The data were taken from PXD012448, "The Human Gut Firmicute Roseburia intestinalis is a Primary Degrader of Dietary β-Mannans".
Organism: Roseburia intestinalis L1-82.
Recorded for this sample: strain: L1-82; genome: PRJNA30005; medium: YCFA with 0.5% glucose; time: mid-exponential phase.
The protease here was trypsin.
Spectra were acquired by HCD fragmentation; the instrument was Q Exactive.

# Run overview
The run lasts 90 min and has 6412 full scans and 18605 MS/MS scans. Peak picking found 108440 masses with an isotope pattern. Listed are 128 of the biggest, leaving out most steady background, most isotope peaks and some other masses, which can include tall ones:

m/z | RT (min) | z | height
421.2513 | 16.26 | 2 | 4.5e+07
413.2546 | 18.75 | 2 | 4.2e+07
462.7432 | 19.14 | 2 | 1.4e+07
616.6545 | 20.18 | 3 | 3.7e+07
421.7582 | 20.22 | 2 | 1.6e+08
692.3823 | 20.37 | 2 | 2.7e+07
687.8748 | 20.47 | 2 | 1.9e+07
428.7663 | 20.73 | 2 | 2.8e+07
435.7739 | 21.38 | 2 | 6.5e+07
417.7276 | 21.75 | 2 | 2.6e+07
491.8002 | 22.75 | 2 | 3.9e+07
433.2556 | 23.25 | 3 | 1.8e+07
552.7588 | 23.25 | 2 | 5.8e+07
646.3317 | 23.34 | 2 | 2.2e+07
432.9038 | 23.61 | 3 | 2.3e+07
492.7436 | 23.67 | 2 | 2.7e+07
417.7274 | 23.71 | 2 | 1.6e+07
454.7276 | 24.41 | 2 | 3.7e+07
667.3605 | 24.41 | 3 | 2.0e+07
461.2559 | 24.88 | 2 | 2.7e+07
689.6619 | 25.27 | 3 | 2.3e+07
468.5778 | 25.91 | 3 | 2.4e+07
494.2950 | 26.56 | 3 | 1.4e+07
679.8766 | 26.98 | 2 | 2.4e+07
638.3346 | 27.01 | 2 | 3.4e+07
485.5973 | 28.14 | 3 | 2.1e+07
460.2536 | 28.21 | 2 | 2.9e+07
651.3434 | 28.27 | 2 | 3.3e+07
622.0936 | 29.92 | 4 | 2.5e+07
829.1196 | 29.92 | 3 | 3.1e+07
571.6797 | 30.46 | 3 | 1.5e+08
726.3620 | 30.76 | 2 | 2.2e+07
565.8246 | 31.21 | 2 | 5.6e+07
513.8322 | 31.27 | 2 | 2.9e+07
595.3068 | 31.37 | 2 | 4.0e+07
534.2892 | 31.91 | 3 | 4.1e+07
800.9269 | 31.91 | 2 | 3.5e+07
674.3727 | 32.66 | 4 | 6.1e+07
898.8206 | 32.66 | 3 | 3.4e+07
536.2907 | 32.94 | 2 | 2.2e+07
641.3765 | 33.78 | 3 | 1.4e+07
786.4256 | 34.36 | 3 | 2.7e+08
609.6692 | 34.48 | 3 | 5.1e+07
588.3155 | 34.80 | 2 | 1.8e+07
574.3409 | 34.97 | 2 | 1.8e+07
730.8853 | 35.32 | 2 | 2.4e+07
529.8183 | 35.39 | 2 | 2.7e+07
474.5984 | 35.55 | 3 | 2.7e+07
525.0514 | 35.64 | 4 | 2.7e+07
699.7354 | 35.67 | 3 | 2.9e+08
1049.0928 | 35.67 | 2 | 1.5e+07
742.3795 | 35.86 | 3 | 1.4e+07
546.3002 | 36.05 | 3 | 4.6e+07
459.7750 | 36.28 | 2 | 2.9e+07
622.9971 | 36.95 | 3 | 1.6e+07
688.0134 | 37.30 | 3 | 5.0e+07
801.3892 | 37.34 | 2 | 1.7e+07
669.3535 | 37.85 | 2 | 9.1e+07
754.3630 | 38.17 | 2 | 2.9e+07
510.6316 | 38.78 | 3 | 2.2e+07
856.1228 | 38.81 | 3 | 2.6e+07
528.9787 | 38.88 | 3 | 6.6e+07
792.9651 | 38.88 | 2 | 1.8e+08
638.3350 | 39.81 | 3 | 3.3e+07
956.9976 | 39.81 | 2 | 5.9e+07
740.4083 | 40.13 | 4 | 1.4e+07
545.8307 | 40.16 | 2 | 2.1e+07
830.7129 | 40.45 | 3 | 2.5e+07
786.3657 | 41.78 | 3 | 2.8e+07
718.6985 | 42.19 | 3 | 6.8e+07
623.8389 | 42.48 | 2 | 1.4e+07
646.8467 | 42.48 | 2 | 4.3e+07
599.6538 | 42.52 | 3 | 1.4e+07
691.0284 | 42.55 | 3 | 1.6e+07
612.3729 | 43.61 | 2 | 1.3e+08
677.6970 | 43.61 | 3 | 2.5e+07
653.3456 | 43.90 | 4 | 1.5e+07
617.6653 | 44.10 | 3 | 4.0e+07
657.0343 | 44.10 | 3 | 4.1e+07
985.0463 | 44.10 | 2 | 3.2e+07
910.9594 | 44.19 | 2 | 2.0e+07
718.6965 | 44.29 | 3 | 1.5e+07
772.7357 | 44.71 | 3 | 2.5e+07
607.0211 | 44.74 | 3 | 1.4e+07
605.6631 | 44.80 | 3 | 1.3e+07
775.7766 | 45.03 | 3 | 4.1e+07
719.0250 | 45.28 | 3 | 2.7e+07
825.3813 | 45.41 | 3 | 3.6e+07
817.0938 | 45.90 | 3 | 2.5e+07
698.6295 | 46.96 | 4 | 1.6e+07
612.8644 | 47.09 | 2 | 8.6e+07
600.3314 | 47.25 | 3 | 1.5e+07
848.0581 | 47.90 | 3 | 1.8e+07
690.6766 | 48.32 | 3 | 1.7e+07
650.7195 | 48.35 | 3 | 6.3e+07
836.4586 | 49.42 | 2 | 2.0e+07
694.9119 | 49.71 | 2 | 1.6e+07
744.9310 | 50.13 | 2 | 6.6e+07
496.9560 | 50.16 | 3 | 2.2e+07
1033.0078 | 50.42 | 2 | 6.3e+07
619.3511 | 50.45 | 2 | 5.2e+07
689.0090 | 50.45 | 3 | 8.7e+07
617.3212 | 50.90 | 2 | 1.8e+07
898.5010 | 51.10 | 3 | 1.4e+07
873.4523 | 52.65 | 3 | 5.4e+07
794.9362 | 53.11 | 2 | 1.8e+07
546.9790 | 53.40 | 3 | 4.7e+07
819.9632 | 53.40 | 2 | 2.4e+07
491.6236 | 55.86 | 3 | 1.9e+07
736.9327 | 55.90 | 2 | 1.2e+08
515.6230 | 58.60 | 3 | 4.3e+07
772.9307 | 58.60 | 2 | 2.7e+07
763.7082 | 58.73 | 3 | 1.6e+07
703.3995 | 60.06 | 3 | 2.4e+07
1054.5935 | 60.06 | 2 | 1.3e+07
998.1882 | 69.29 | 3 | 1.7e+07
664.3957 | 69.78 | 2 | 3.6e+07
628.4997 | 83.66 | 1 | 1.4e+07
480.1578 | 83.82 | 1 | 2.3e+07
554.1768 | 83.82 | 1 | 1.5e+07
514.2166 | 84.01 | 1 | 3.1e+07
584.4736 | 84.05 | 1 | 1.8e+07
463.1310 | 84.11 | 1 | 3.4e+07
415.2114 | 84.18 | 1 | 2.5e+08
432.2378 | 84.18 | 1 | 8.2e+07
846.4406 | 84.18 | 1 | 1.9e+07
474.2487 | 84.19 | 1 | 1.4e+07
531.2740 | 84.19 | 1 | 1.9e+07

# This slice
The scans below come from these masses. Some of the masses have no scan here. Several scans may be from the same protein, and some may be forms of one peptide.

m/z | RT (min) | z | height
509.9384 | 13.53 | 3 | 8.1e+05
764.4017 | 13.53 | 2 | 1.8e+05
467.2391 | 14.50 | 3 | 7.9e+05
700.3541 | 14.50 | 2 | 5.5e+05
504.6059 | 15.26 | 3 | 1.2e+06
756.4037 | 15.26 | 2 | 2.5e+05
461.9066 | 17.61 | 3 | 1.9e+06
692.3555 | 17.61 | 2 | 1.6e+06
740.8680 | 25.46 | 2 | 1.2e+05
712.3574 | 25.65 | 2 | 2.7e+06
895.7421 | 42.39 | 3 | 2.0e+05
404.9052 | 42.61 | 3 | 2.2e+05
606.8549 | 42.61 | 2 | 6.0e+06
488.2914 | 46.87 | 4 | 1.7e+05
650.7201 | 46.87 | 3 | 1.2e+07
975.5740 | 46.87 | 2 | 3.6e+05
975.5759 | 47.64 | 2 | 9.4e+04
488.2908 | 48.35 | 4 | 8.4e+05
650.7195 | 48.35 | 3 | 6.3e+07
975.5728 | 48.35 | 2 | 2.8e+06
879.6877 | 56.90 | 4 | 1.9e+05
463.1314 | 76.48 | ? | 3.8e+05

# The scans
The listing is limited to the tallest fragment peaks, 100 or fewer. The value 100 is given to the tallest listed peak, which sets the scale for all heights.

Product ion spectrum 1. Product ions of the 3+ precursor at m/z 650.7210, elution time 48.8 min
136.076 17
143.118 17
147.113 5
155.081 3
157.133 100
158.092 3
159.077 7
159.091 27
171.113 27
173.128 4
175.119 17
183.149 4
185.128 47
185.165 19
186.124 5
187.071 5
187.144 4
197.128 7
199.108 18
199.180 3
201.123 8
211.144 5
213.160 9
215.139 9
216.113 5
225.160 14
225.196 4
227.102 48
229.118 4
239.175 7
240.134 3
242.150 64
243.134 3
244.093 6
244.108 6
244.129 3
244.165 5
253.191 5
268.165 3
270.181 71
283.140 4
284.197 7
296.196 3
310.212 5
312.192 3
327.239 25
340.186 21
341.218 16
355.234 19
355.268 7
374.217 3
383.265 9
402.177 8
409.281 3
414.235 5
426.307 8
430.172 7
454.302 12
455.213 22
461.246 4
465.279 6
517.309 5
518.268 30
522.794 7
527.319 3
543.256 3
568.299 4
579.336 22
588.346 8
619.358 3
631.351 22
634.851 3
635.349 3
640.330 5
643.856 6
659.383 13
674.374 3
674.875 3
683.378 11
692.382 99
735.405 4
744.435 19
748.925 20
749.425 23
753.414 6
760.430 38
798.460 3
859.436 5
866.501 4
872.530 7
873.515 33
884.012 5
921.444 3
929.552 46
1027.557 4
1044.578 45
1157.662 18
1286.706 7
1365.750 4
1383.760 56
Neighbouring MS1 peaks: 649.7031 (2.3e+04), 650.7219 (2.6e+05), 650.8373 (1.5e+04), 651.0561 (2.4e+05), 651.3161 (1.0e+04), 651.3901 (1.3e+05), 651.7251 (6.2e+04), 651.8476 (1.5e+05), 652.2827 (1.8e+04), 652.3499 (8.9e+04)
Rank 1: AIGLVIPELNGKLIGSAQR picked at isotope +1 [0.90]
From: Glyceraldehyde-3-phosphate dehydrogenase (gap, C7GDN3)
Interpreted peaks: a2 (157.133) | y1-NH3 (158.092) | y1 (175.119) | b2 (185.128) | b3 (242.150) | internal-GLV (270.181) | internal-IGL (284.197) | internal-VIP (310.212) | a4 (327.239) | internal-IPE (340.186) | b4 (355.234) | internal-KLI (355.268) | y3 (374.217) | internal-IGLV (383.265) | a5 (426.307) | b5 (454.302) | y4 (461.246) | y9 2+ (465.279) | y5 (518.268) | y6 (631.351) | y12-NH3 2+ (634.851) | y12-NH3 2+ isotope (635.349) | y13-NH3 2+ (683.378) | y7 (744.435) | y8 (872.530) | y9 (929.552) | y13-NH3 (1365.750)

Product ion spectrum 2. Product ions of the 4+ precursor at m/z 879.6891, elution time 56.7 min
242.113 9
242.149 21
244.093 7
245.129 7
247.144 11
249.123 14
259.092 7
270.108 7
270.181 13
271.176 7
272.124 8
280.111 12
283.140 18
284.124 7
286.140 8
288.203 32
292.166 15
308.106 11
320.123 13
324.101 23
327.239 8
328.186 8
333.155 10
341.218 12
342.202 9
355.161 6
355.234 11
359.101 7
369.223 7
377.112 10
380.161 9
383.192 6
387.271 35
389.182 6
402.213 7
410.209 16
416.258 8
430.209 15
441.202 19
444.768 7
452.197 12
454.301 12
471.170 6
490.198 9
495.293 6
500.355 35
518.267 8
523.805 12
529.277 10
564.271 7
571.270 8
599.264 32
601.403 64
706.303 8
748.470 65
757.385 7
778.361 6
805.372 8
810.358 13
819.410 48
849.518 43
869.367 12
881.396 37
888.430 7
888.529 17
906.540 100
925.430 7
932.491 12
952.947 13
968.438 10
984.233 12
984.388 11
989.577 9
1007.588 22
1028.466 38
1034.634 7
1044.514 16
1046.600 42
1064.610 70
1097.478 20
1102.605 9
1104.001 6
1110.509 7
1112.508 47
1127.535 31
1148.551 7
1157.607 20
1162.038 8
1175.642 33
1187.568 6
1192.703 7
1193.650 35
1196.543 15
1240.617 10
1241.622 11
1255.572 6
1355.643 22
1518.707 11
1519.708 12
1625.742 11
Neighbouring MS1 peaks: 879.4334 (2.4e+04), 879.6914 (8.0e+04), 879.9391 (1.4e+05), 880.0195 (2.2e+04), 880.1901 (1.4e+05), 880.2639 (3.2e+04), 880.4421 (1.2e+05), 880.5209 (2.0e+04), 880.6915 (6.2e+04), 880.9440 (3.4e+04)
Rank 1: KYC[+57.0215]FPNAFVLDYKEEFGDVEGTGTFTLVLR [0.99]
From: Membrane-associated protease 1 (RIL182_02785, C7GEE9)
Interpreted peaks: internal-FP (245.129) | internal-FV (247.144) | internal-TF (249.123) | internal-EE (259.092) | y2-NH3 (271.176) | internal-GDV (272.124) | internal-C[+57.0215]F-CO (280.111) | internal-PNA (283.140) | internal-VEG (286.140) | y2 (288.203) | b2 (292.166) | internal-C[+57.0215]F (308.106) | internal-FGD (320.123) | internal-YC[+57.0215] (324.101) | internal-VLD (328.186) | internal-NAF (333.155) | y3 (387.271) | y7-H2O 2+ (416.258) | internal-FPNA (430.209) | b7 2+ (441.202) | y8-H2O 2+ (444.768) | b3 (452.197) | internal-YC[+57.0215]F (471.170) | y9-H2O 2+ (495.293) | y4 (500.355) | y10-H2O 2+ (523.805) | internal-PNAFV (529.277) | b9 2+ (564.271) | a4 (571.270) | b4 (599.264) | y5 (601.403) | y6 (748.470) | b6 (810.358) | y7 (849.518) | b7 (881.396) | b14 2+ (888.430) | y8-H2O (888.529) | y8 (906.540) | b15 2+ (952.947) | y9-H2O (989.577) | y9 (1007.588) | b8 (1028.466) | y10-H2O (1046.600) | y10 (1064.610) | b18-NH3 2+ (1104.001) | b9-NH3 (1110.509) | b18 2+ (1112.508) | b9 (1127.535) | b19 2+ (1162.038) | y11-H2O (1175.642) | y11 (1193.650) | b10 (1240.617) | b10 isotope (1241.622) | b11 (1355.643) | b12 (1518.707) | b12 isotope (1519.708)

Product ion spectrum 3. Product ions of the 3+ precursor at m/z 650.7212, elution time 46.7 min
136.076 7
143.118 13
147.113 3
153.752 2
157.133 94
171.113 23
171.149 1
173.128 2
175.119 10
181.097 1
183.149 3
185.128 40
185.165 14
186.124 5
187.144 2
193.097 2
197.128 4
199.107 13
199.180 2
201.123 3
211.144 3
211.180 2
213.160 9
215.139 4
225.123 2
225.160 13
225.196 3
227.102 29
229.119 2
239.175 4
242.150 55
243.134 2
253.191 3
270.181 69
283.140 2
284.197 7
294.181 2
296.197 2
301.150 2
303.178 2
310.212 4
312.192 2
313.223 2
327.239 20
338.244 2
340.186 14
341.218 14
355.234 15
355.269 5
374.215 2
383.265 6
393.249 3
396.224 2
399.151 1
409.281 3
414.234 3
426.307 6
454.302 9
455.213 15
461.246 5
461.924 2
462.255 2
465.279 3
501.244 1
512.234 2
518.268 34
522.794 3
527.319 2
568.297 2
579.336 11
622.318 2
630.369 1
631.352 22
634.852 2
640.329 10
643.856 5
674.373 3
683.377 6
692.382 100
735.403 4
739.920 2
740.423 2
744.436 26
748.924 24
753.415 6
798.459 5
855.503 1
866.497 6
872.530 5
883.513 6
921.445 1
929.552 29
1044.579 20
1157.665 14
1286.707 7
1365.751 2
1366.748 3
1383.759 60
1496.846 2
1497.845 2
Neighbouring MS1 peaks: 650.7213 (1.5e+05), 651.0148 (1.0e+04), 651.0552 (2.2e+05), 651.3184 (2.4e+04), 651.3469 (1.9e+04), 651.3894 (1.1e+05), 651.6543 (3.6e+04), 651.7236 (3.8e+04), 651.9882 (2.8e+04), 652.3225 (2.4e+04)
Rank 1: AIGLVIPELNGKLIGSAQR picked at isotope +1 [0.90]
From: Glyceraldehyde-3-phosphate dehydrogenase (gap, C7GDN3)
Interpreted peaks: a2 (157.133) | y1 (175.119) | b2 (185.128) | b3 (242.150) | internal-GLV (270.181) | internal-IGL (284.197) | y2 (303.178) | internal-VIP (310.212) | a4 (327.239) | internal-IPE (340.186) | b4 (355.234) | internal-KLI (355.269) | y3 (374.215) | internal-IGLV (383.265) | a5 (426.307) | b5 (454.302) | y4 (461.246) | y9 2+ (465.279) | y5-NH3 (501.244) | y5 (518.268) | y6 (631.352) | y12-NH3 2+ (634.852) | y13-NH3 2+ (683.377) | y14-NH3 2+ (739.920) | y14-NH3 2+ isotope (740.423) | y7 (744.436) | y8-NH3 (855.503) | y8 (872.530) | y9 (929.552) | y13-NH3 (1365.751) | y13-NH3 isotope (1366.748)

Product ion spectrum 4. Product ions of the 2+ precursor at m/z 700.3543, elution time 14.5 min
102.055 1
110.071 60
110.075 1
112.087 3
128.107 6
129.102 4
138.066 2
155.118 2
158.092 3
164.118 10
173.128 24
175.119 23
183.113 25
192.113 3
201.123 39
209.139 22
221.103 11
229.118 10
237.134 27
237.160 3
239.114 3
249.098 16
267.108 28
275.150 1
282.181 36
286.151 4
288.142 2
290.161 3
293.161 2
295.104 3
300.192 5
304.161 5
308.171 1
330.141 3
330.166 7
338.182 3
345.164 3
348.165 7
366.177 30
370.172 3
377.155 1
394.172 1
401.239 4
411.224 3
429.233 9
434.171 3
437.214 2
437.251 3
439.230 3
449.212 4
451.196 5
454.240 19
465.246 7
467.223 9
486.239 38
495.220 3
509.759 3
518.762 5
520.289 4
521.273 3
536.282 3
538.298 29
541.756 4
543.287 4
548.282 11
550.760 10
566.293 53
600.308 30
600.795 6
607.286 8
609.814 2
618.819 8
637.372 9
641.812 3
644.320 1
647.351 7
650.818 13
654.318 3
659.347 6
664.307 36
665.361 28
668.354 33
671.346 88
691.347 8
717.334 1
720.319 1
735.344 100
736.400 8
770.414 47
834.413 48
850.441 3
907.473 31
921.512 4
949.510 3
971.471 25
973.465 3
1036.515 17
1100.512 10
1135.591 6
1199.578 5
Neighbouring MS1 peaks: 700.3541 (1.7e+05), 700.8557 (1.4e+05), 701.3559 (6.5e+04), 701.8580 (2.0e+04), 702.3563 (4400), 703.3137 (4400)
Rank 1: VTVEHVAGGVM[+15.9949]ER [0.99]
From: Membrane-associated protease 1 (RIL182_02785, C7GEE9)
Interpreted peaks: imm E (102.055) | imm H (110.071) | imm R-NH3 (112.087) | y1-NH3 (158.092) | a2 (173.128) | y1 (175.119) | b2-H2O (183.113) | b2 (201.123) | internal-HV-CO (209.139) | internal-VE (229.118) | internal-HV (237.134) | internal-EH-CO (239.114) | internal-EH-H2O (249.098) | internal-EH (267.108) | b3-H2O (282.181) | y2-H2O (286.151) | b3 (300.192) | y2 (304.161) | internal-HVA (308.171) | internal-TVE (330.166) | internal-VEH-H2O (348.165) | internal-VEH (366.177) | a4 (401.239) | b4-H2O (411.224) | b4 (429.233) | y3-NH3 (434.171) | internal-EHVA (437.214) | y3 (451.196) | y9-CH4SO 2+ (454.240) | internal-VEHV (465.246) | internal-TVEH (467.223) | y9 2+ (486.239) | y10-CH4SO 2+ (518.762) | a5 (538.298) | y10-H2O 2+ (541.756) | y5-CH4SO (543.287) | b5-H2O (548.282) | y10 2+ (550.760) | b5 (566.293) | y6-CH4SO (600.308) | y5 (607.286) | y12-CH4SO 2+ (618.819) | y12-H2O 2+ (641.812) | b6-H2O (647.351) | y12 2+ (650.818) | y6 (664.307) | b6 (665.361) | precursor-CH4SO 2+ (668.354) | y7-CH4SO (671.346) | precursor-H2O 2+ (691.347) | y7-H2O (717.334) | y7 (735.344) | b7 (736.400) | y8-CH4SO (770.414) | y8 (834.413) | b9 (850.441) | y9-CH4SO (907.473) | a10 (921.512) | b10 (949.510) | y9 (971.471) | y10-CH4SO (1036.515) | y10 (1100.512) | y11-CH4SO (1135.591) | y11 (1199.578)

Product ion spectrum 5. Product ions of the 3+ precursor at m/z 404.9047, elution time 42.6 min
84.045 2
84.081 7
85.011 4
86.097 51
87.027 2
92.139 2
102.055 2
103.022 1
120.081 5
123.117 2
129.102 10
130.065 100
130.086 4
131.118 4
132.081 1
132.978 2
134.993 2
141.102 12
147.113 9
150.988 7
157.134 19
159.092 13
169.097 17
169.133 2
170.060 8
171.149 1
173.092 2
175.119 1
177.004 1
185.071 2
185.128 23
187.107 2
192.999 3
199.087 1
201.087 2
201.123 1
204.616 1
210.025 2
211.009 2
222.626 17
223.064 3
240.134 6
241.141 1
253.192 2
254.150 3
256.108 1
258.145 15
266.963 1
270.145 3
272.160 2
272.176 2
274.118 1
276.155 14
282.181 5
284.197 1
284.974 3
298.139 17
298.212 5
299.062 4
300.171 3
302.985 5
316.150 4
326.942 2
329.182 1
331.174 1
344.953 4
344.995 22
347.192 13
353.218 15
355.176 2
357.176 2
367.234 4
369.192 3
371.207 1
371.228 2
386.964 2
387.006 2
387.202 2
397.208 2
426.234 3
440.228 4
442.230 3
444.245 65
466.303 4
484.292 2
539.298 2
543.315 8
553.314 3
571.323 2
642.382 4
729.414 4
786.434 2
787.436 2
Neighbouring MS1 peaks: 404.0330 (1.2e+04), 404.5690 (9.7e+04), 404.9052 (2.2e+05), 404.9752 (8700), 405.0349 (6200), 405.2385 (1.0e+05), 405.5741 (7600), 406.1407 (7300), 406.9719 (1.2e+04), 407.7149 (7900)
Rank 1: LALWSVVPAEK [0.99]
From: Membrane-associated protease 1 (RIL182_02785, C7GEE9)
Interpreted peaks: imm E-H2O (84.045) | imm K-NH3 (84.081) | imm L/I (86.097) | imm E (102.055) | y1-H2O (129.102) | y1-NH3 (130.086) | internal-PA-CO (141.102) | y1 (147.113) | a2 (157.134) | imm W (159.092) | internal-PA (169.097) | internal-AE-CO (173.092) | b2 (185.128) | internal-SV (187.107) | internal-AE (201.087) | y4 2+ (222.626) | internal-WS-H2O (256.108) | y2-H2O (258.145) | y5 2+ (272.160) | internal-LW-CO (272.176) | internal-WS (274.118) | y2 (276.155) | internal-PAE (298.139) | b3 (298.212) | internal-LW (300.171) | y3-H2O (329.182) | y3 (347.192) | internal-VVPA (367.234) | internal-LWS-H2O (369.192) | internal-ALW (371.207) | internal-LWS (387.202) | internal-VPAE (397.208) | y4-H2O (426.234) | y4 (444.245) | b4 (484.292) | y5 (543.315) | b5-H2O (553.314) | b5 (571.323) | y6 (642.382) | y7 (729.414)

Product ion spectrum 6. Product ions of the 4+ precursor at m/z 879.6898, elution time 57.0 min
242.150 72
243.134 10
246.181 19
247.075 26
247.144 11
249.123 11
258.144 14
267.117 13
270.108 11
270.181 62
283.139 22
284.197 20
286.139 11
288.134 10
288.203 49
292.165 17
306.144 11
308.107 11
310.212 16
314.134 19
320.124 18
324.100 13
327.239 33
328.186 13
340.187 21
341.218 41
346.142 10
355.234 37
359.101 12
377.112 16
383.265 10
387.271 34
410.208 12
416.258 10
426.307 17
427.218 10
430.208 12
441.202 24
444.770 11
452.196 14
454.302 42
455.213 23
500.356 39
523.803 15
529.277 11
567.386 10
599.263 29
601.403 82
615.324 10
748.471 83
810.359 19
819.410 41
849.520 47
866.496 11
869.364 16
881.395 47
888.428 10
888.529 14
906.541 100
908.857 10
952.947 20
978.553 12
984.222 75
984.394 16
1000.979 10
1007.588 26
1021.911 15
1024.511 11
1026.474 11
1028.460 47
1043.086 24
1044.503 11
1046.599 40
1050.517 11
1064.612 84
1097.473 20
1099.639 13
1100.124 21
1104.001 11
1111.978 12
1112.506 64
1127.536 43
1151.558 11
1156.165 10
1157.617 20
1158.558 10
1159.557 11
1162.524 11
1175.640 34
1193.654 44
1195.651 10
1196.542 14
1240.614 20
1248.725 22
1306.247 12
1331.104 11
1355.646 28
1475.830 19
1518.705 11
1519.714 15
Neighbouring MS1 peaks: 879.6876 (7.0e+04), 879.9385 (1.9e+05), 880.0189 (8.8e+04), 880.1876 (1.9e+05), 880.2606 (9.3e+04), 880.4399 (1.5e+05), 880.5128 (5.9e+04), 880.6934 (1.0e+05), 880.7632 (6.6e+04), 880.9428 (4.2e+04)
The same precursor as scan 2 and at about the same time. Recurring here: that scan's y4, y5, y6, y7, y8, y9, y10 and y11.
Rank 1: KYC[+57.0215]FPNAFVLDYKEEFGDVEGTGTFTLVLR [0.99]
From: Membrane-associated protease 1 (RIL182_02785, C7GEE9)
Interpreted peaks: internal-FV (247.144) | internal-TF (249.123) | internal-KE (258.144) | internal-PNA (283.139) | internal-VEG (286.139) | internal-GTF-H2O (288.134) | y2 (288.203) | b2 (292.165) | internal-GTF (306.144) | internal-C[+57.0215]F (308.107) | internal-FGD (320.124) | internal-YC[+57.0215] (324.100) | internal-VLD (328.186) | y3 (387.271) | y7-H2O 2+ (416.258) | internal-FPNA (430.208) | b7 2+ (441.202) | y8-H2O 2+ (444.770) | b3 (452.196) | y4 (500.356) | y10-H2O 2+ (523.803) | internal-PNAFV (529.277) | b4 (599.263) | y5 (601.403) | y6 (748.471) | b6 (810.359) | y7 (849.520) | b7 (881.395) | b14 2+ (888.428) | y8-H2O (888.529) | y8 (906.541) | b15 2+ (952.947) | y9 (1007.588) | b16 2+ (1026.474) | b8 (1028.460) | y10-H2O (1046.599) | y10 (1064.612) | b18-NH3 2+ (1104.001) | b18 2+ (1112.506) | b9 (1127.536) | y11-H2O (1175.640) | y11 (1193.654) | b10 (1240.614) | b11 (1355.646) | b12 (1518.705) | b12 isotope (1519.714)

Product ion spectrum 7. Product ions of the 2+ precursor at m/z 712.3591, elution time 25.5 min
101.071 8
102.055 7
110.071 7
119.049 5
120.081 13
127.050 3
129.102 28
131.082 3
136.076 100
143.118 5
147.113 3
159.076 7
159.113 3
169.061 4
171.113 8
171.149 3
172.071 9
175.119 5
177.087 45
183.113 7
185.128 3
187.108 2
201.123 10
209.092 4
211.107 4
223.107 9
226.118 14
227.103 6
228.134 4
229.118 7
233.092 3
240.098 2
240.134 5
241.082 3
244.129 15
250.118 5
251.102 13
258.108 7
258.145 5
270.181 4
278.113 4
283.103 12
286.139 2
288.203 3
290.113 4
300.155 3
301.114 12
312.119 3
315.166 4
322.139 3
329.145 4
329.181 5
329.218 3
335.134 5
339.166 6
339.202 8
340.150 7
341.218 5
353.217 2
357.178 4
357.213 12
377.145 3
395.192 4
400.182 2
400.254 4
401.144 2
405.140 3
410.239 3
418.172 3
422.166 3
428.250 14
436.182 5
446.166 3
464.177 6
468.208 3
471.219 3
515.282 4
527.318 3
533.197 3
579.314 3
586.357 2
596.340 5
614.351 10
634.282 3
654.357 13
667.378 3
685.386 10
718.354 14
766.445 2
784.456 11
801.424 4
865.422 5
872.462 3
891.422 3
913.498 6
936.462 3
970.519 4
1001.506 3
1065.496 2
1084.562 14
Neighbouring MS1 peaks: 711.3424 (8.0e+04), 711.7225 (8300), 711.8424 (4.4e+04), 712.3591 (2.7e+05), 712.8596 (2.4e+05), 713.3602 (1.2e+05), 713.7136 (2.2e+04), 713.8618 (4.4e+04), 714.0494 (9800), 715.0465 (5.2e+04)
Rank 1: DKIASVAVEGNYSA [0.99]
From: Membrane-associated protease 1 (RIL182_02785, C7GEE9)
Interpreted peaks: imm E (102.055) | imm Y (136.076) | internal-VA-CO (143.118) | y2-H2O (159.076) | internal-SV-CO (159.113) | internal-VA (171.113) | internal-GN (172.071) | y2 (177.087) | internal-IA (185.128) | internal-SV (187.108) | internal-YS-CO (223.107) | b2-H2O (226.118) | b2-NH3 (227.103) | internal-YS-H2O (233.092) | internal-ASV-H2O (240.134) | b2 (244.129) | internal-NY-CO (250.118) | internal-YS (251.102) | internal-ASV (258.145) | internal-VAV (270.181) | internal-NY (278.113) | internal-EGN-H2O (283.103) | internal-VEG (286.139) | internal-AVE (300.155) | internal-EGN (301.114) | y3-H2O (322.139) | internal-ASVA (329.181) | a3 (329.218) | internal-GNY (335.134) | b3-H2O (339.202) | y3 (340.150) | b3 (357.213) | internal-VEGN (400.182) | a4 (400.254) | b4-H2O (410.239) | internal-GNYS (422.166) | b4 (428.250) | y4-H2O (436.182) | internal-EGNY (464.177) | b5 (515.282) | a6 (586.357) | b6-H2O (596.340) | b6 (614.351) | b7-H2O (667.378) | b7 (685.386) | b8-H2O (766.445) | b8 (784.456) | y9-H2O (891.422) | b9 (913.498) | b10 (970.519) | b11 (1084.562)
Apparently also in the isolation window: EVQEAFPGM[+15.9949]EIR (2+, m/z 711.34): y1 (175.119) | b2 (229.118) | y2 (288.203) | b3 (357.178) | y6 (718.354) | y7 (865.422) | y8 (936.462) | y9 (1065.496)

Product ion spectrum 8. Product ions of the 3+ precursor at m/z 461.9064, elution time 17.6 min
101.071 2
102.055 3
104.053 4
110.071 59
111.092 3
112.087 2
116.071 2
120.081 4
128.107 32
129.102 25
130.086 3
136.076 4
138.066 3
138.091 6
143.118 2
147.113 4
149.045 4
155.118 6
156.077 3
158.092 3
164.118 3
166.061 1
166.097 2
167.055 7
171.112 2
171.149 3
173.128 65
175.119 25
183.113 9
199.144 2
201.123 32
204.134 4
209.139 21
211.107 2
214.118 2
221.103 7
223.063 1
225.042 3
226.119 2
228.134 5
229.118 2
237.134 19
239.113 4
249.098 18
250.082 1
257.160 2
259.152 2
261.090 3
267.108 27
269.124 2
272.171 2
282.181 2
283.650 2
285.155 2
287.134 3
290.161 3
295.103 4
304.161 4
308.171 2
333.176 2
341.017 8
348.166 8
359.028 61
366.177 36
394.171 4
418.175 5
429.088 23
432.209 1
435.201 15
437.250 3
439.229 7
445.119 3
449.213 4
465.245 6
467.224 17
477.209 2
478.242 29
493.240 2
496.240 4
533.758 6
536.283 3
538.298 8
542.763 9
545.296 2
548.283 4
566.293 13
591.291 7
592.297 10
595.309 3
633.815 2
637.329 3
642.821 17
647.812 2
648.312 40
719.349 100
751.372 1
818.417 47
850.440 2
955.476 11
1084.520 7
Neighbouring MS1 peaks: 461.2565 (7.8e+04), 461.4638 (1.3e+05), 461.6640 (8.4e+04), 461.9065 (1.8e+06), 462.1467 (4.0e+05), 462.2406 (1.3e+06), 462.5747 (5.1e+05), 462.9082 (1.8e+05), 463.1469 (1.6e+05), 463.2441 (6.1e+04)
Against scan 4, the neutral mass is about 16.00 Da lighter. Recurring here: that scan's b2, b5, b9, y1 and y2. Moved by the same mass: that scan's y3 to 435.201, y5 to 591.291, y6 to 648.312, y7 to 719.349, y8 to 818.417.
Rank 1: VTVEHVAGGVMER [0.99]
From: Membrane-associated protease 1 (RIL182_02785, C7GEE9)
Interpreted peaks: imm E (102.055) | imm M (104.053) | imm H (110.071) | imm R-NH3 (112.087) | internal-VA-CO (143.118) | y1-NH3 (158.092) | internal-VA (171.112) | a2 (173.128) | y1 (175.119) | b2-H2O (183.113) | b2 (201.123) | internal-HV-CO (209.139) | internal-VE-H2O (211.107) | internal-GGV (214.118) | internal-VAG (228.134) | internal-VE (229.118) | internal-HV (237.134) | internal-EH-CO (239.113) | internal-EH-H2O (249.098) | internal-ME (261.090) | internal-EH (267.108) | b3-H2O (282.181) | b5 2+ (283.650) | internal-VAGG (285.155) | y2-NH3 (287.134) | y2 (304.161) | internal-HVA (308.171) | internal-VEH-H2O (348.166) | internal-VEH (366.177) | y3-NH3 (418.175) | y3 (435.201) | internal-VEHV (465.245) | internal-TVEH (467.224) | y9 2+ (478.242) | y10-H2O 2+ (533.758) | a5 (538.298) | y10 2+ (542.763) | b5-H2O (548.283) | b5 (566.293) | y5 (591.291) | y11 2+ (592.297) | y12-H2O 2+ (633.815) | y12 2+ (642.821) | y6 (648.312) | y7 (719.349) | y8 (818.417) | b9 (850.440) | y9 (955.476) | y10 (1084.520)

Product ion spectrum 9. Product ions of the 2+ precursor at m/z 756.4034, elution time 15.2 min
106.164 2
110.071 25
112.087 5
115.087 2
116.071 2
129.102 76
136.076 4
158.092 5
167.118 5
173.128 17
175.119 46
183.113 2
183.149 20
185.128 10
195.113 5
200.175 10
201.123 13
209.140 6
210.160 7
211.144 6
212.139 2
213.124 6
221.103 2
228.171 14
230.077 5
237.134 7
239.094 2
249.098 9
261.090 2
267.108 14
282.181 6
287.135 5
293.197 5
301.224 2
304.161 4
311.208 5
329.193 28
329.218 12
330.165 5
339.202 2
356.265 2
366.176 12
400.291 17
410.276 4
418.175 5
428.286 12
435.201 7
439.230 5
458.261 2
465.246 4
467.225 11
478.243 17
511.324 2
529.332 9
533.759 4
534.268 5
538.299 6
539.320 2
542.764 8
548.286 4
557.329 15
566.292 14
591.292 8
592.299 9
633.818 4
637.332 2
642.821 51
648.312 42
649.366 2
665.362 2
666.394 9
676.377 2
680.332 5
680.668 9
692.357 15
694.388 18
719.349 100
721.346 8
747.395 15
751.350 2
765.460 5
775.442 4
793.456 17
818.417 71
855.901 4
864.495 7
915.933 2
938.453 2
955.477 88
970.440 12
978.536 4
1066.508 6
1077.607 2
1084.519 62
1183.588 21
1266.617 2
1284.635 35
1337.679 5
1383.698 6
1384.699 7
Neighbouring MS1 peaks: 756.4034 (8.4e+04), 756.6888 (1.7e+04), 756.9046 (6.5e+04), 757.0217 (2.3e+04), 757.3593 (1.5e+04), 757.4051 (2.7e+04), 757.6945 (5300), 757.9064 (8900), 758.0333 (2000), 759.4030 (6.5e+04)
Relative to scan 8, this peptide measures about 128.09 Da heavier. Shared peaks include that scan's y7, y8, y9, y9 2+, y10, y10 2+, y11 2+ and y12 2+. Shifted by that mass: scan 8's b2 to 329.218 (b3 here), b5 to 694.388 (b6 here), b9 to 978.536 (b10 here).
Rank 1: KVTVEHVAGGVMER [0.99]
From: Membrane-associated protease 1 (RIL182_02785, C7GEE9)
Interpreted peaks: imm H (110.071) | imm R-NH3 (112.087) | y1-NH3 (158.092) | internal-VT-CO (173.128) | y1 (175.119) | internal-VT-H2O (183.113) | a2 (200.175) | internal-VT (201.123) | internal-HV-CO (209.140) | b2-H2O (210.160) | b2-NH3 (211.144) | b2 (228.171) | internal-HV (237.134) | internal-EH-H2O (249.098) | internal-ME (261.090) | internal-EH (267.108) | y2-NH3 (287.135) | a3 (301.224) | y2 (304.161) | b3-H2O (311.208) | b3 (329.218) | internal-TVE (330.165) | internal-VEH (366.176) | a4 (400.291) | b4-H2O (410.276) | y3-NH3 (418.175) | b4 (428.286) | y3 (435.201) | internal-VEHV (465.246) | internal-TVEH (467.225) | y9 2+ (478.243) | a5 (529.332) | y10-H2O 2+ (533.759) | y4 (534.268) | b5-H2O (539.320) | y10 2+ (542.764) | b5 (557.329) | y5 (591.292) | y11 2+ (592.299) | y12-H2O 2+ (633.818) | y12 2+ (642.821) | y6 (648.312) | a6 (666.394) | b6-H2O (676.377) | y13 2+ (692.357) | b6 (694.388) | y7 (719.349) | precursor-H2O 2+ (747.395) | a7 (765.460) | b7-H2O (775.442) | b7 (793.456) | y8 (818.417) | b8 (864.495) | y9-NH3 (938.453) | y9 (955.477) | b10 (978.536) | y10-H2O (1066.508) | b11 (1077.607) | y10 (1084.519) | y11 (1183.588) | y12-H2O (1266.617) | y12 (1284.635) | b13 (1337.679) | y13 (1383.698) | y13 isotope (1384.699)

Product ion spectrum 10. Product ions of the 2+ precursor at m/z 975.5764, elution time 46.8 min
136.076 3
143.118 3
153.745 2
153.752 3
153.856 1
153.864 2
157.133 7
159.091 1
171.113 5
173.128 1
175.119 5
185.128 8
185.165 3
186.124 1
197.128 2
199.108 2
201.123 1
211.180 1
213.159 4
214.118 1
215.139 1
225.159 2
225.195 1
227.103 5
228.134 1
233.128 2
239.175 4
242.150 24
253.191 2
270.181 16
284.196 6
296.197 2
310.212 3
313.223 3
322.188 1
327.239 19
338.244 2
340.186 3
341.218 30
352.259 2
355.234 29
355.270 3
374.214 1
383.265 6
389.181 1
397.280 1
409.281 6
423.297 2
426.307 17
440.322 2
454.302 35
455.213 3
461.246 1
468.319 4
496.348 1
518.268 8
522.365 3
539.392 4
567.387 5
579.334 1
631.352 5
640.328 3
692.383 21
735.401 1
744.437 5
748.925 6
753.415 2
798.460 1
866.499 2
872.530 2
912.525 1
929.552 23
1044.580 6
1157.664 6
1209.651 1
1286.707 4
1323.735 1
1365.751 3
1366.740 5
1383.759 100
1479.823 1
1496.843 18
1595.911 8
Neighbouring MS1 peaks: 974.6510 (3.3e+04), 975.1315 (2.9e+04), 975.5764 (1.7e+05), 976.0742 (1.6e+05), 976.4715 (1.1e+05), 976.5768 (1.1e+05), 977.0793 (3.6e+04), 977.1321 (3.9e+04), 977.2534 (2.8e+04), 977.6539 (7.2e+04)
Rank 1: AIGLVIPELNGKLIGSAQR picked at isotope +1 [0.90]
From: Glyceraldehyde-3-phosphate dehydrogenase (gap, C7GDN3)
Interpreted peaks: a2 (157.133) | y1 (175.119) | b2 (185.128) | b3 (242.150) | internal-GLV (270.181) | internal-IGL (284.196) | internal-VIP (310.212) | a4 (327.239) | internal-IPE (340.186) | b4 (355.234) | internal-KLI (355.270) | y3 (374.214) | internal-IGLV (383.265) | internal-LVIP (423.297) | a5 (426.307) | b5 (454.302) | y4 (461.246) | y5 (518.268) | a6 (539.392) | b6 (567.387) | y6 (631.352) | y7 (744.437) | y8 (872.530) | y9-NH3 (912.525) | y9 (929.552) | y13-NH3 (1365.751)

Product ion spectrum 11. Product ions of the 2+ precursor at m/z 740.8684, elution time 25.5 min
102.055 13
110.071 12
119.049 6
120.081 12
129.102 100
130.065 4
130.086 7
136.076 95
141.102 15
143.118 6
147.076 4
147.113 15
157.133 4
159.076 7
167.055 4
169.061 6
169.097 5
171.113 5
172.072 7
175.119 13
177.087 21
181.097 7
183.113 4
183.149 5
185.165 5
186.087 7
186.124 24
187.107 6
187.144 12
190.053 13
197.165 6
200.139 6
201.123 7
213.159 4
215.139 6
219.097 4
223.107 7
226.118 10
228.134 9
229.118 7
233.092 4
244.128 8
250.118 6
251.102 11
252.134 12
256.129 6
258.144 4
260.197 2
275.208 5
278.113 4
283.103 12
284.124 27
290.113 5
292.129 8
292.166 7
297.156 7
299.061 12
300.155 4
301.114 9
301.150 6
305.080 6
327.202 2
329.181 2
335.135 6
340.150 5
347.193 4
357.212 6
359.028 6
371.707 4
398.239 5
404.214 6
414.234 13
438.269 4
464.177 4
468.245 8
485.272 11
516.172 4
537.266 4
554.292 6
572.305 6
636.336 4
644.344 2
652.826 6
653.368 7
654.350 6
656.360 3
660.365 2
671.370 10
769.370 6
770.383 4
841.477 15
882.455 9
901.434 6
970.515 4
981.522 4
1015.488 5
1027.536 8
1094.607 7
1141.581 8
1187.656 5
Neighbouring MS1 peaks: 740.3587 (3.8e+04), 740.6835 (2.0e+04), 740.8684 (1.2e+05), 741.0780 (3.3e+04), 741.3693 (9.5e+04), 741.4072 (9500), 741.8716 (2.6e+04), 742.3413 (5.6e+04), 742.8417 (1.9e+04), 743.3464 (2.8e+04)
Relative to scan 7, the neutral mass is about 57.02 Da heavier. The peaks in common include that scan's y2 and y3. Shifted by that mass: that scan's b2 to 301.150, b3 to 414.234, b4 to 485.272, b5 to 572.305, b6 to 671.370.
Rank 1: [+57.0215]-DKIASVAVEGNYSA [0.60]; else DK[+57.0215]IASVAVEGNYSA [0.10]
These differ only in where the modification sits.
From: Membrane-associated protease 1 (RIL182_02785, C7GEE9), if the peptide is right
Interpreted peaks, assuming the first: imm E (102.055) | imm Y (136.076) | y2-H2O (159.076) | y2 (177.087) | internal-ASV (258.144) | internal-EGN-H2O (283.103) | b2-NH3 (284.124) | internal-AVE (300.155) | internal-EGN (301.114) | b2 (301.150) | internal-ASVA (329.181) | internal-GNY (335.135) | y3 (340.150) | internal-SVAV (357.212) | b7 2+ (371.707) | b3 (414.234) | internal-EGNY (464.177) | b4-NH3 (468.245) | b4 (485.272) | b5-H2O (554.292) | b5 (572.305) | b12 2+ (652.826) | b6-NH3 (654.350) | b6 (671.370) | b8 (841.477) | b9 (970.515) | b10 (1027.536) | b11 (1141.581)

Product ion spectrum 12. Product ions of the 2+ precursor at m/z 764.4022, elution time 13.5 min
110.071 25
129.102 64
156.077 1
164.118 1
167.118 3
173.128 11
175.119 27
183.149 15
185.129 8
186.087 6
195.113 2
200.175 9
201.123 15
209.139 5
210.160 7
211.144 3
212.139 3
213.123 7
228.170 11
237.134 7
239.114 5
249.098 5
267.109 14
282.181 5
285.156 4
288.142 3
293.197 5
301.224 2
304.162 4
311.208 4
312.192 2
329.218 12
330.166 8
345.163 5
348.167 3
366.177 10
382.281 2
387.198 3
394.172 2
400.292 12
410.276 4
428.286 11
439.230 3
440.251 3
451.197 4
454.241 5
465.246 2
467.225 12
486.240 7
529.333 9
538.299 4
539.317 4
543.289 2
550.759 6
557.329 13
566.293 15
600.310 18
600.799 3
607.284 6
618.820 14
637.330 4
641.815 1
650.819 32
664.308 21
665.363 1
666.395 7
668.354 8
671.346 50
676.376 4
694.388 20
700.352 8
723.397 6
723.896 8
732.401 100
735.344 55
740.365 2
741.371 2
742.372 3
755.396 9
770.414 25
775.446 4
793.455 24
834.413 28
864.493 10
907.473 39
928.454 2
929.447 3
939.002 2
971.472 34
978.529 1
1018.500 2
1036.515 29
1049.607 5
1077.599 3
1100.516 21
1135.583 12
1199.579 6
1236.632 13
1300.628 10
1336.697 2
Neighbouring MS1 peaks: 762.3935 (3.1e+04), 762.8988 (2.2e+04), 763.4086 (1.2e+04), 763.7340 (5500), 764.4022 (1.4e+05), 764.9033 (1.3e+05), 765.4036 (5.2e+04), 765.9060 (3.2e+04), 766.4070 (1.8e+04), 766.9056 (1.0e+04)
Against scan 9, the neutral mass is about 16.00 Da heavier. Shared peaks include that scan's b5, b6, b7, b8, b10, b11, y1 and y2. Moved by the same mass: that scan's y3 to 451.197, y5 to 607.284, y6 to 664.308, y7 to 735.344, y8 to 834.413.
Rank 1: KVTVEHVAGGVM[+15.9949]ER [0.99]
From: Membrane-associated protease 1 (RIL182_02785, C7GEE9)
Interpreted peaks: imm H (110.071) | internal-VT-CO (173.128) | y1 (175.119) | internal-AGG (186.087) | a2 (200.175) | internal-VT (201.123) | internal-HV-CO (209.139) | b2-H2O (210.160) | b2-NH3 (211.144) | b2 (228.170) | internal-HV (237.134) | internal-EH-CO (239.114) | internal-EH-H2O (249.098) | internal-EH (267.109) | internal-VAGG (285.156) | a3 (301.224) | y2 (304.162) | b3-H2O (311.208) | b3-NH3 (312.192) | b3 (329.218) | internal-TVE (330.166) | internal-VEH-H2O (348.167) | internal-VEH (366.177) | y3-CH4SO (387.198) | a4 (400.292) | b4-H2O (410.276) | b4 (428.286) | y3 (451.197) | y9-CH4SO 2+ (454.241) | internal-VEHV (465.246) | internal-TVEH (467.225) | y9 2+ (486.240) | a5 (529.333) | b5-H2O (539.317) | y5-CH4SO (543.289) | y10 2+ (550.759) | b5 (557.329) | y6-CH4SO (600.310) | y5 (607.284) | y12-CH4SO 2+ (618.820) | y12-H2O 2+ (641.815) | y12 2+ (650.819) | y6 (664.308) | a6 (666.395) | y13-CH4SO 2+ (668.354) | y7-CH4SO (671.346) | b6-H2O (676.376) | b6 (694.388) | y13 2+ (700.352) | precursor-CH4SO 2+ (732.401) | y7 (735.344) | precursor-H2O 2+ (755.396) | y8-CH4SO (770.414) | b7-H2O (775.446) | b7 (793.455) | y8 (834.413) | b8 (864.493) | y9-CH4SO (907.473) | y9 (971.472) | b10 (978.529) | y10-CH4SO (1036.515) | a11 (1049.607) | b11 (1077.599) | y10 (1100.516) | y11-CH4SO (1135.583) | y11 (1199.579) | y12-CH4SO (1236.632) | y12 (1300.628)

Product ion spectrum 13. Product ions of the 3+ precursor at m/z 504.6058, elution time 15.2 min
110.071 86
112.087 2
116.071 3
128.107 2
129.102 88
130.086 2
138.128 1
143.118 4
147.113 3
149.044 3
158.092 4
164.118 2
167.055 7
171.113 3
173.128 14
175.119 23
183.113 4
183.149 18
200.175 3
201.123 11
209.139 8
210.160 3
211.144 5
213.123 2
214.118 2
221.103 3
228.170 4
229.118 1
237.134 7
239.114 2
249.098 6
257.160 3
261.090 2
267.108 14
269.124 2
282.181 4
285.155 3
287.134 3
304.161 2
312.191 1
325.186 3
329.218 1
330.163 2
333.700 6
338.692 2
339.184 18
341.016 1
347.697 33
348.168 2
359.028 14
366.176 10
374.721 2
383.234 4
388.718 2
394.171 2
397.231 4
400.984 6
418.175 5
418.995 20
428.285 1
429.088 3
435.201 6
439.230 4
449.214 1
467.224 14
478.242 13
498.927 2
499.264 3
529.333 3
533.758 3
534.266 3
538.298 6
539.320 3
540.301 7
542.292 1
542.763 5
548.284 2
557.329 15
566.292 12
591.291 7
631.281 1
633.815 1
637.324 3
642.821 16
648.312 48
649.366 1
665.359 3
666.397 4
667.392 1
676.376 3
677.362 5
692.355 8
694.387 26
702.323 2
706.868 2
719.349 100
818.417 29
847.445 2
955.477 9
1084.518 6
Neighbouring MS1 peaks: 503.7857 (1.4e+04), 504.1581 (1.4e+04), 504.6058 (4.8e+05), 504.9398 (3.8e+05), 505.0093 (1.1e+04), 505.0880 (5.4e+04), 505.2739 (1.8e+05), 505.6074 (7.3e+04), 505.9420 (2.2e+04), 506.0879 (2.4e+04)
The same neutral mass as scan 9, in a different charge state and at about the same time. Recurring here: scan 9's y7, y8, y9, y9 2+, y10, y10 2+, y12 2+ and y13 2+.
Rank 1: KVTVEHVAGGVMER [0.99]
From: Membrane-associated protease 1 (RIL182_02785, C7GEE9)
Interpreted peaks: imm H (110.071) | imm R-NH3 (112.087) | internal-VA-CO (143.118) | y1-NH3 (158.092) | internal-VA (171.113) | internal-VT-CO (173.128) | y1 (175.119) | internal-VT-H2O (183.113) | a2 (200.175) | internal-VT (201.123) | internal-HV-CO (209.139) | b2-H2O (210.160) | b2-NH3 (211.144) | internal-GGV (214.118) | b2 (228.170) | internal-VE (229.118) | internal-HV (237.134) | internal-EH-CO (239.114) | internal-EH-H2O (249.098) | internal-ME (261.090) | internal-EH (267.108) | internal-VAGG (285.155) | y2-NH3 (287.134) | y2 (304.161) | b3-NH3 (312.191) | b3 (329.218) | internal-TVE (330.163) | b6-H2O 2+ (338.692) | b6-NH3 2+ (339.184) | b6 2+ (347.697) | internal-VEH-H2O (348.168) | internal-VEH (366.176) | b7-NH3 2+ (388.718) | b7 2+ (397.231) | y3-NH3 (418.175) | b4 (428.285) | y3 (435.201) | internal-TVEH (467.224) | y9 2+ (478.242) | precursor-NH3 3+ (498.927) | precursor-NH3 3+ isotope (499.264) | a5 (529.333) | y10-H2O 2+ (533.758) | y4 (534.266) | b5-H2O (539.320) | b5-NH3 (540.301) | y10 2+ (542.763) | b5 (557.329) | y5 (591.291) | y6-NH3 (631.281) | y12-H2O 2+ (633.815) | y12 2+ (642.821) | y6 (648.312) | a6 (666.397) | b6-H2O (676.376) | b6-NH3 (677.362) | y13 2+ (692.355) | b6 (694.387) | y7-NH3 (702.323) | y7 (719.349) | y8 (818.417) | y9 (955.477) | y10 (1084.518)

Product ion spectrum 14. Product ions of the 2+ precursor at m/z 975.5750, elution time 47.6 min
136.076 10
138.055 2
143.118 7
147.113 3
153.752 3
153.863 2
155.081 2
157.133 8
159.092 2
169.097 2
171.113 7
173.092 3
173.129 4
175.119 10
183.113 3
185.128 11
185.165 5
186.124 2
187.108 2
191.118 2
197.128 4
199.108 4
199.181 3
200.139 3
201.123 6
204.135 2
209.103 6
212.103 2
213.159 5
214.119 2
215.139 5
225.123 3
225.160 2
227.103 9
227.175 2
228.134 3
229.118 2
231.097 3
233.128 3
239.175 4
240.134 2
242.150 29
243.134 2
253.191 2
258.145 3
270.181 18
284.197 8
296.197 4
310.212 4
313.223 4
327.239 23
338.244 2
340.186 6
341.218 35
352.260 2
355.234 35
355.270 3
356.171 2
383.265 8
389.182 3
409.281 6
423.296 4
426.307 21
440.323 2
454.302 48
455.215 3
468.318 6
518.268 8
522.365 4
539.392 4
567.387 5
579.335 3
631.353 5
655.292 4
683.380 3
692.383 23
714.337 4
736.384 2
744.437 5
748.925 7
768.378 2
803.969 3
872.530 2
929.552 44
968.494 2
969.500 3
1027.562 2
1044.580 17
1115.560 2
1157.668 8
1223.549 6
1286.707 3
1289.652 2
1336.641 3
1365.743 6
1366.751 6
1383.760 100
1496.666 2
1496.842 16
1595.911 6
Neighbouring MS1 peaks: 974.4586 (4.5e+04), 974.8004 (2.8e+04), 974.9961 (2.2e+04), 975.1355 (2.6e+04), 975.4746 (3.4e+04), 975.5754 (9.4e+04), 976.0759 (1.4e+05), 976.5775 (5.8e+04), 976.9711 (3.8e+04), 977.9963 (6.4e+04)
Rank 1: unassigned

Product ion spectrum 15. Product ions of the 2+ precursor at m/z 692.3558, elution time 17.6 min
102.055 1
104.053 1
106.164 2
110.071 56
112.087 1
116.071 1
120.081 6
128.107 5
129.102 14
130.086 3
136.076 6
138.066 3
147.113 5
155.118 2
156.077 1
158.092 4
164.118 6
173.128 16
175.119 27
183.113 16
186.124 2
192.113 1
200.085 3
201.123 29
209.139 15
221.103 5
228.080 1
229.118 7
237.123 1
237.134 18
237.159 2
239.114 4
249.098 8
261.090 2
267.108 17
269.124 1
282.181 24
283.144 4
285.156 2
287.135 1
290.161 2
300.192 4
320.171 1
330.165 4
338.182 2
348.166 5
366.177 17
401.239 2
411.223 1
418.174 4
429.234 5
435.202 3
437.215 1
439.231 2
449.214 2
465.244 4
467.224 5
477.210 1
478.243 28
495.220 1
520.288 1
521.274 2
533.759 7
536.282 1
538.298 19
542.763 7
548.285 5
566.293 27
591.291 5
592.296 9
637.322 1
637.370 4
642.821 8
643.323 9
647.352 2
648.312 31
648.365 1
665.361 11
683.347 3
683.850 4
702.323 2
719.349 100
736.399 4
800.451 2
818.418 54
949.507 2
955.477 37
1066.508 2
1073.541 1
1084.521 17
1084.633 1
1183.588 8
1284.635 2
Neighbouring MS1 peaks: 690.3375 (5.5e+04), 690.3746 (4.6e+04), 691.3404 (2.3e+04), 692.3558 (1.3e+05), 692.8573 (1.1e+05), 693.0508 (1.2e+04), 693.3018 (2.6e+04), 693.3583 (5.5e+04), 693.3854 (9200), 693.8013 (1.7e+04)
The same neutral mass as scan 8, in a different charge state and at about the same time. Recurring here: that scan's y7, y8, y9, y9 2+, y10, y10 2+, y11 2+ and y12 2+.
Rank 1: VTVEHVAGGVMER [0.99]
From: Membrane-associated protease 1 (RIL182_02785, C7GEE9)
Interpreted peaks: imm E (102.055) | imm M (104.053) | imm H (110.071) | imm R-NH3 (112.087) | y1-NH3 (158.092) | a2 (173.128) | y1 (175.119) | b2-H2O (183.113) | b2 (201.123) | internal-HV-CO (209.139) | internal-VE (229.118) | internal-HV (237.134) | internal-EH-CO (239.114) | internal-EH-H2O (249.098) | internal-ME (261.090) | internal-EH (267.108) | b3-H2O (282.181) | internal-VAGG (285.156) | y2-NH3 (287.135) | b3 (300.192) | internal-TVE (330.165) | internal-VEH-H2O (348.166) | internal-VEH (366.177) | a4 (401.239) | b4-H2O (411.223) | y3-NH3 (418.174) | b4 (429.234) | y3 (435.202) | internal-EHVA (437.215) | internal-VEHV (465.244) | internal-TVEH (467.224) | y9 2+ (478.243) | y10-H2O 2+ (533.759) | a5 (538.298) | y10 2+ (542.763) | b5-H2O (548.285) | b5 (566.293) | y5 (591.291) | y11 2+ (592.296) | a6 (637.370) | y12 2+ (642.821) | y12 2+ isotope (643.323) | b6-H2O (647.352) | y6 (648.312) | b6 (665.361) | precursor-H2O 2+ (683.347) | precursor-H2O 2+ isotope (683.850) | y7-NH3 (702.323) | y7 (719.349) | b7 (736.399) | y8 (818.418) | b10 (949.507) | y9 (955.477) | y10-H2O (1066.508) | y10 (1084.521) | y11 (1183.588) | y12 (1284.635)

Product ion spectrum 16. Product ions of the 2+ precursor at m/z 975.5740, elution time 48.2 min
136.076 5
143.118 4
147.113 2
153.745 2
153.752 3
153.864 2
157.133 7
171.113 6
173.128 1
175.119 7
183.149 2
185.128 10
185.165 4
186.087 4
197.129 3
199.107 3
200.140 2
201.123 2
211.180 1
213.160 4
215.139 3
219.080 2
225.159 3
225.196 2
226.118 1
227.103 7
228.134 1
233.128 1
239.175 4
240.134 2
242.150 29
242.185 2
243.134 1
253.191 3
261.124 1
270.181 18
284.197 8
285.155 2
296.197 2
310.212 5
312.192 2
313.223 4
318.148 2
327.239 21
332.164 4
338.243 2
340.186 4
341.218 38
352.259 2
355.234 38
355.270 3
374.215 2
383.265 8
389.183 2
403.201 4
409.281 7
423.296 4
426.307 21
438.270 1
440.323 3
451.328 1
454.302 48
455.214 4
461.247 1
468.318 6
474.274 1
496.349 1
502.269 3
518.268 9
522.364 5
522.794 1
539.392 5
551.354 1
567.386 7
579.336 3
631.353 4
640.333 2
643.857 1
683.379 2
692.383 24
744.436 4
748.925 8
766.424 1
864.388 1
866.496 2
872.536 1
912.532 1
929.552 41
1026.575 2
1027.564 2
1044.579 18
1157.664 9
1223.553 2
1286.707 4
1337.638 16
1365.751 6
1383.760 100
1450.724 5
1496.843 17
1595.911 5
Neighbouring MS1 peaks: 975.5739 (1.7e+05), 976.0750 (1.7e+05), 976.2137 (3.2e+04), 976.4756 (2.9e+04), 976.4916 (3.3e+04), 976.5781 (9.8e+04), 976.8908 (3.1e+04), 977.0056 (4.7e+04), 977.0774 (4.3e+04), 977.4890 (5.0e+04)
Rank 1: unknown

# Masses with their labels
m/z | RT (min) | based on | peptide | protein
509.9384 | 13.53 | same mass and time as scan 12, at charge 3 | KVTVEHVAGGVM[+15.9949]ER | Membrane-associated protease 1 (C7GEE9)
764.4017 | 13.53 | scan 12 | KVTVEHVAGGVM[+15.9949]ER | Membrane-associated protease 1 (C7GEE9)
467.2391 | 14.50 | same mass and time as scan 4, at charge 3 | VTVEHVAGGVM[+15.9949]ER | Membrane-associated protease 1 (C7GEE9)
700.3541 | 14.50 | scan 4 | VTVEHVAGGVM[+15.9949]ER | Membrane-associated protease 1 (C7GEE9)
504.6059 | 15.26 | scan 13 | KVTVEHVAGGVMER | Membrane-associated protease 1 (C7GEE9)
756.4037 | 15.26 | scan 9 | KVTVEHVAGGVMER | Membrane-associated protease 1 (C7GEE9)
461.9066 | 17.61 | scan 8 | VTVEHVAGGVMER | Membrane-associated protease 1 (C7GEE9)
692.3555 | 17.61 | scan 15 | VTVEHVAGGVMER | Membrane-associated protease 1 (C7GEE9)
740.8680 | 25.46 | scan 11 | [+57.0215]-DKIASVAVEGNYSA (uncertain) | Membrane-associated protease 1 (C7GEE9), if the peptide is right
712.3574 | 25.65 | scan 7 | DKIASVAVEGNYSA | Membrane-associated protease 1 (C7GEE9)
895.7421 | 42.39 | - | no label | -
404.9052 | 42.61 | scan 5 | LALWSVVPAEK | Membrane-associated protease 1 (C7GEE9)
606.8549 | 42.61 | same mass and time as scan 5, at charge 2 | LALWSVVPAEK | Membrane-associated protease 1 (C7GEE9)
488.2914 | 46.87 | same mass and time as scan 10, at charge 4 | AIGLVIPELNGKLIGSAQR picked at isotope +1 | gap
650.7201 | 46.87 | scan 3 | AIGLVIPELNGKLIGSAQR picked at isotope +1 | gap
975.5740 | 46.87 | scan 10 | AIGLVIPELNGKLIGSAQR picked at isotope +1 | gap
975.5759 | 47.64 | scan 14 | no label | -
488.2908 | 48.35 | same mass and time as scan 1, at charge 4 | AIGLVIPELNGKLIGSAQR picked at isotope +1 | gap
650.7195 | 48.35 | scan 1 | AIGLVIPELNGKLIGSAQR picked at isotope +1 | gap
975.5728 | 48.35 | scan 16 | no label | -
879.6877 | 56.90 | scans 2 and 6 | KYC[+57.0215]FPNAFVLDYKEEFGDVEGTGTFTLVLR | Membrane-associated protease 1 (C7GEE9)
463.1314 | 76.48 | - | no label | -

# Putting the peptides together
- Scans 2, 4, 5, 6, 7, 8, 9, 12, 13 and 15: 5 peptides of Membrane-associated protease 1 (RIL182_02785, C7GEE9). These scans cover residues 65-75, 81-124 and 128-141 of its 141 residues. Scan 11 may belong here too.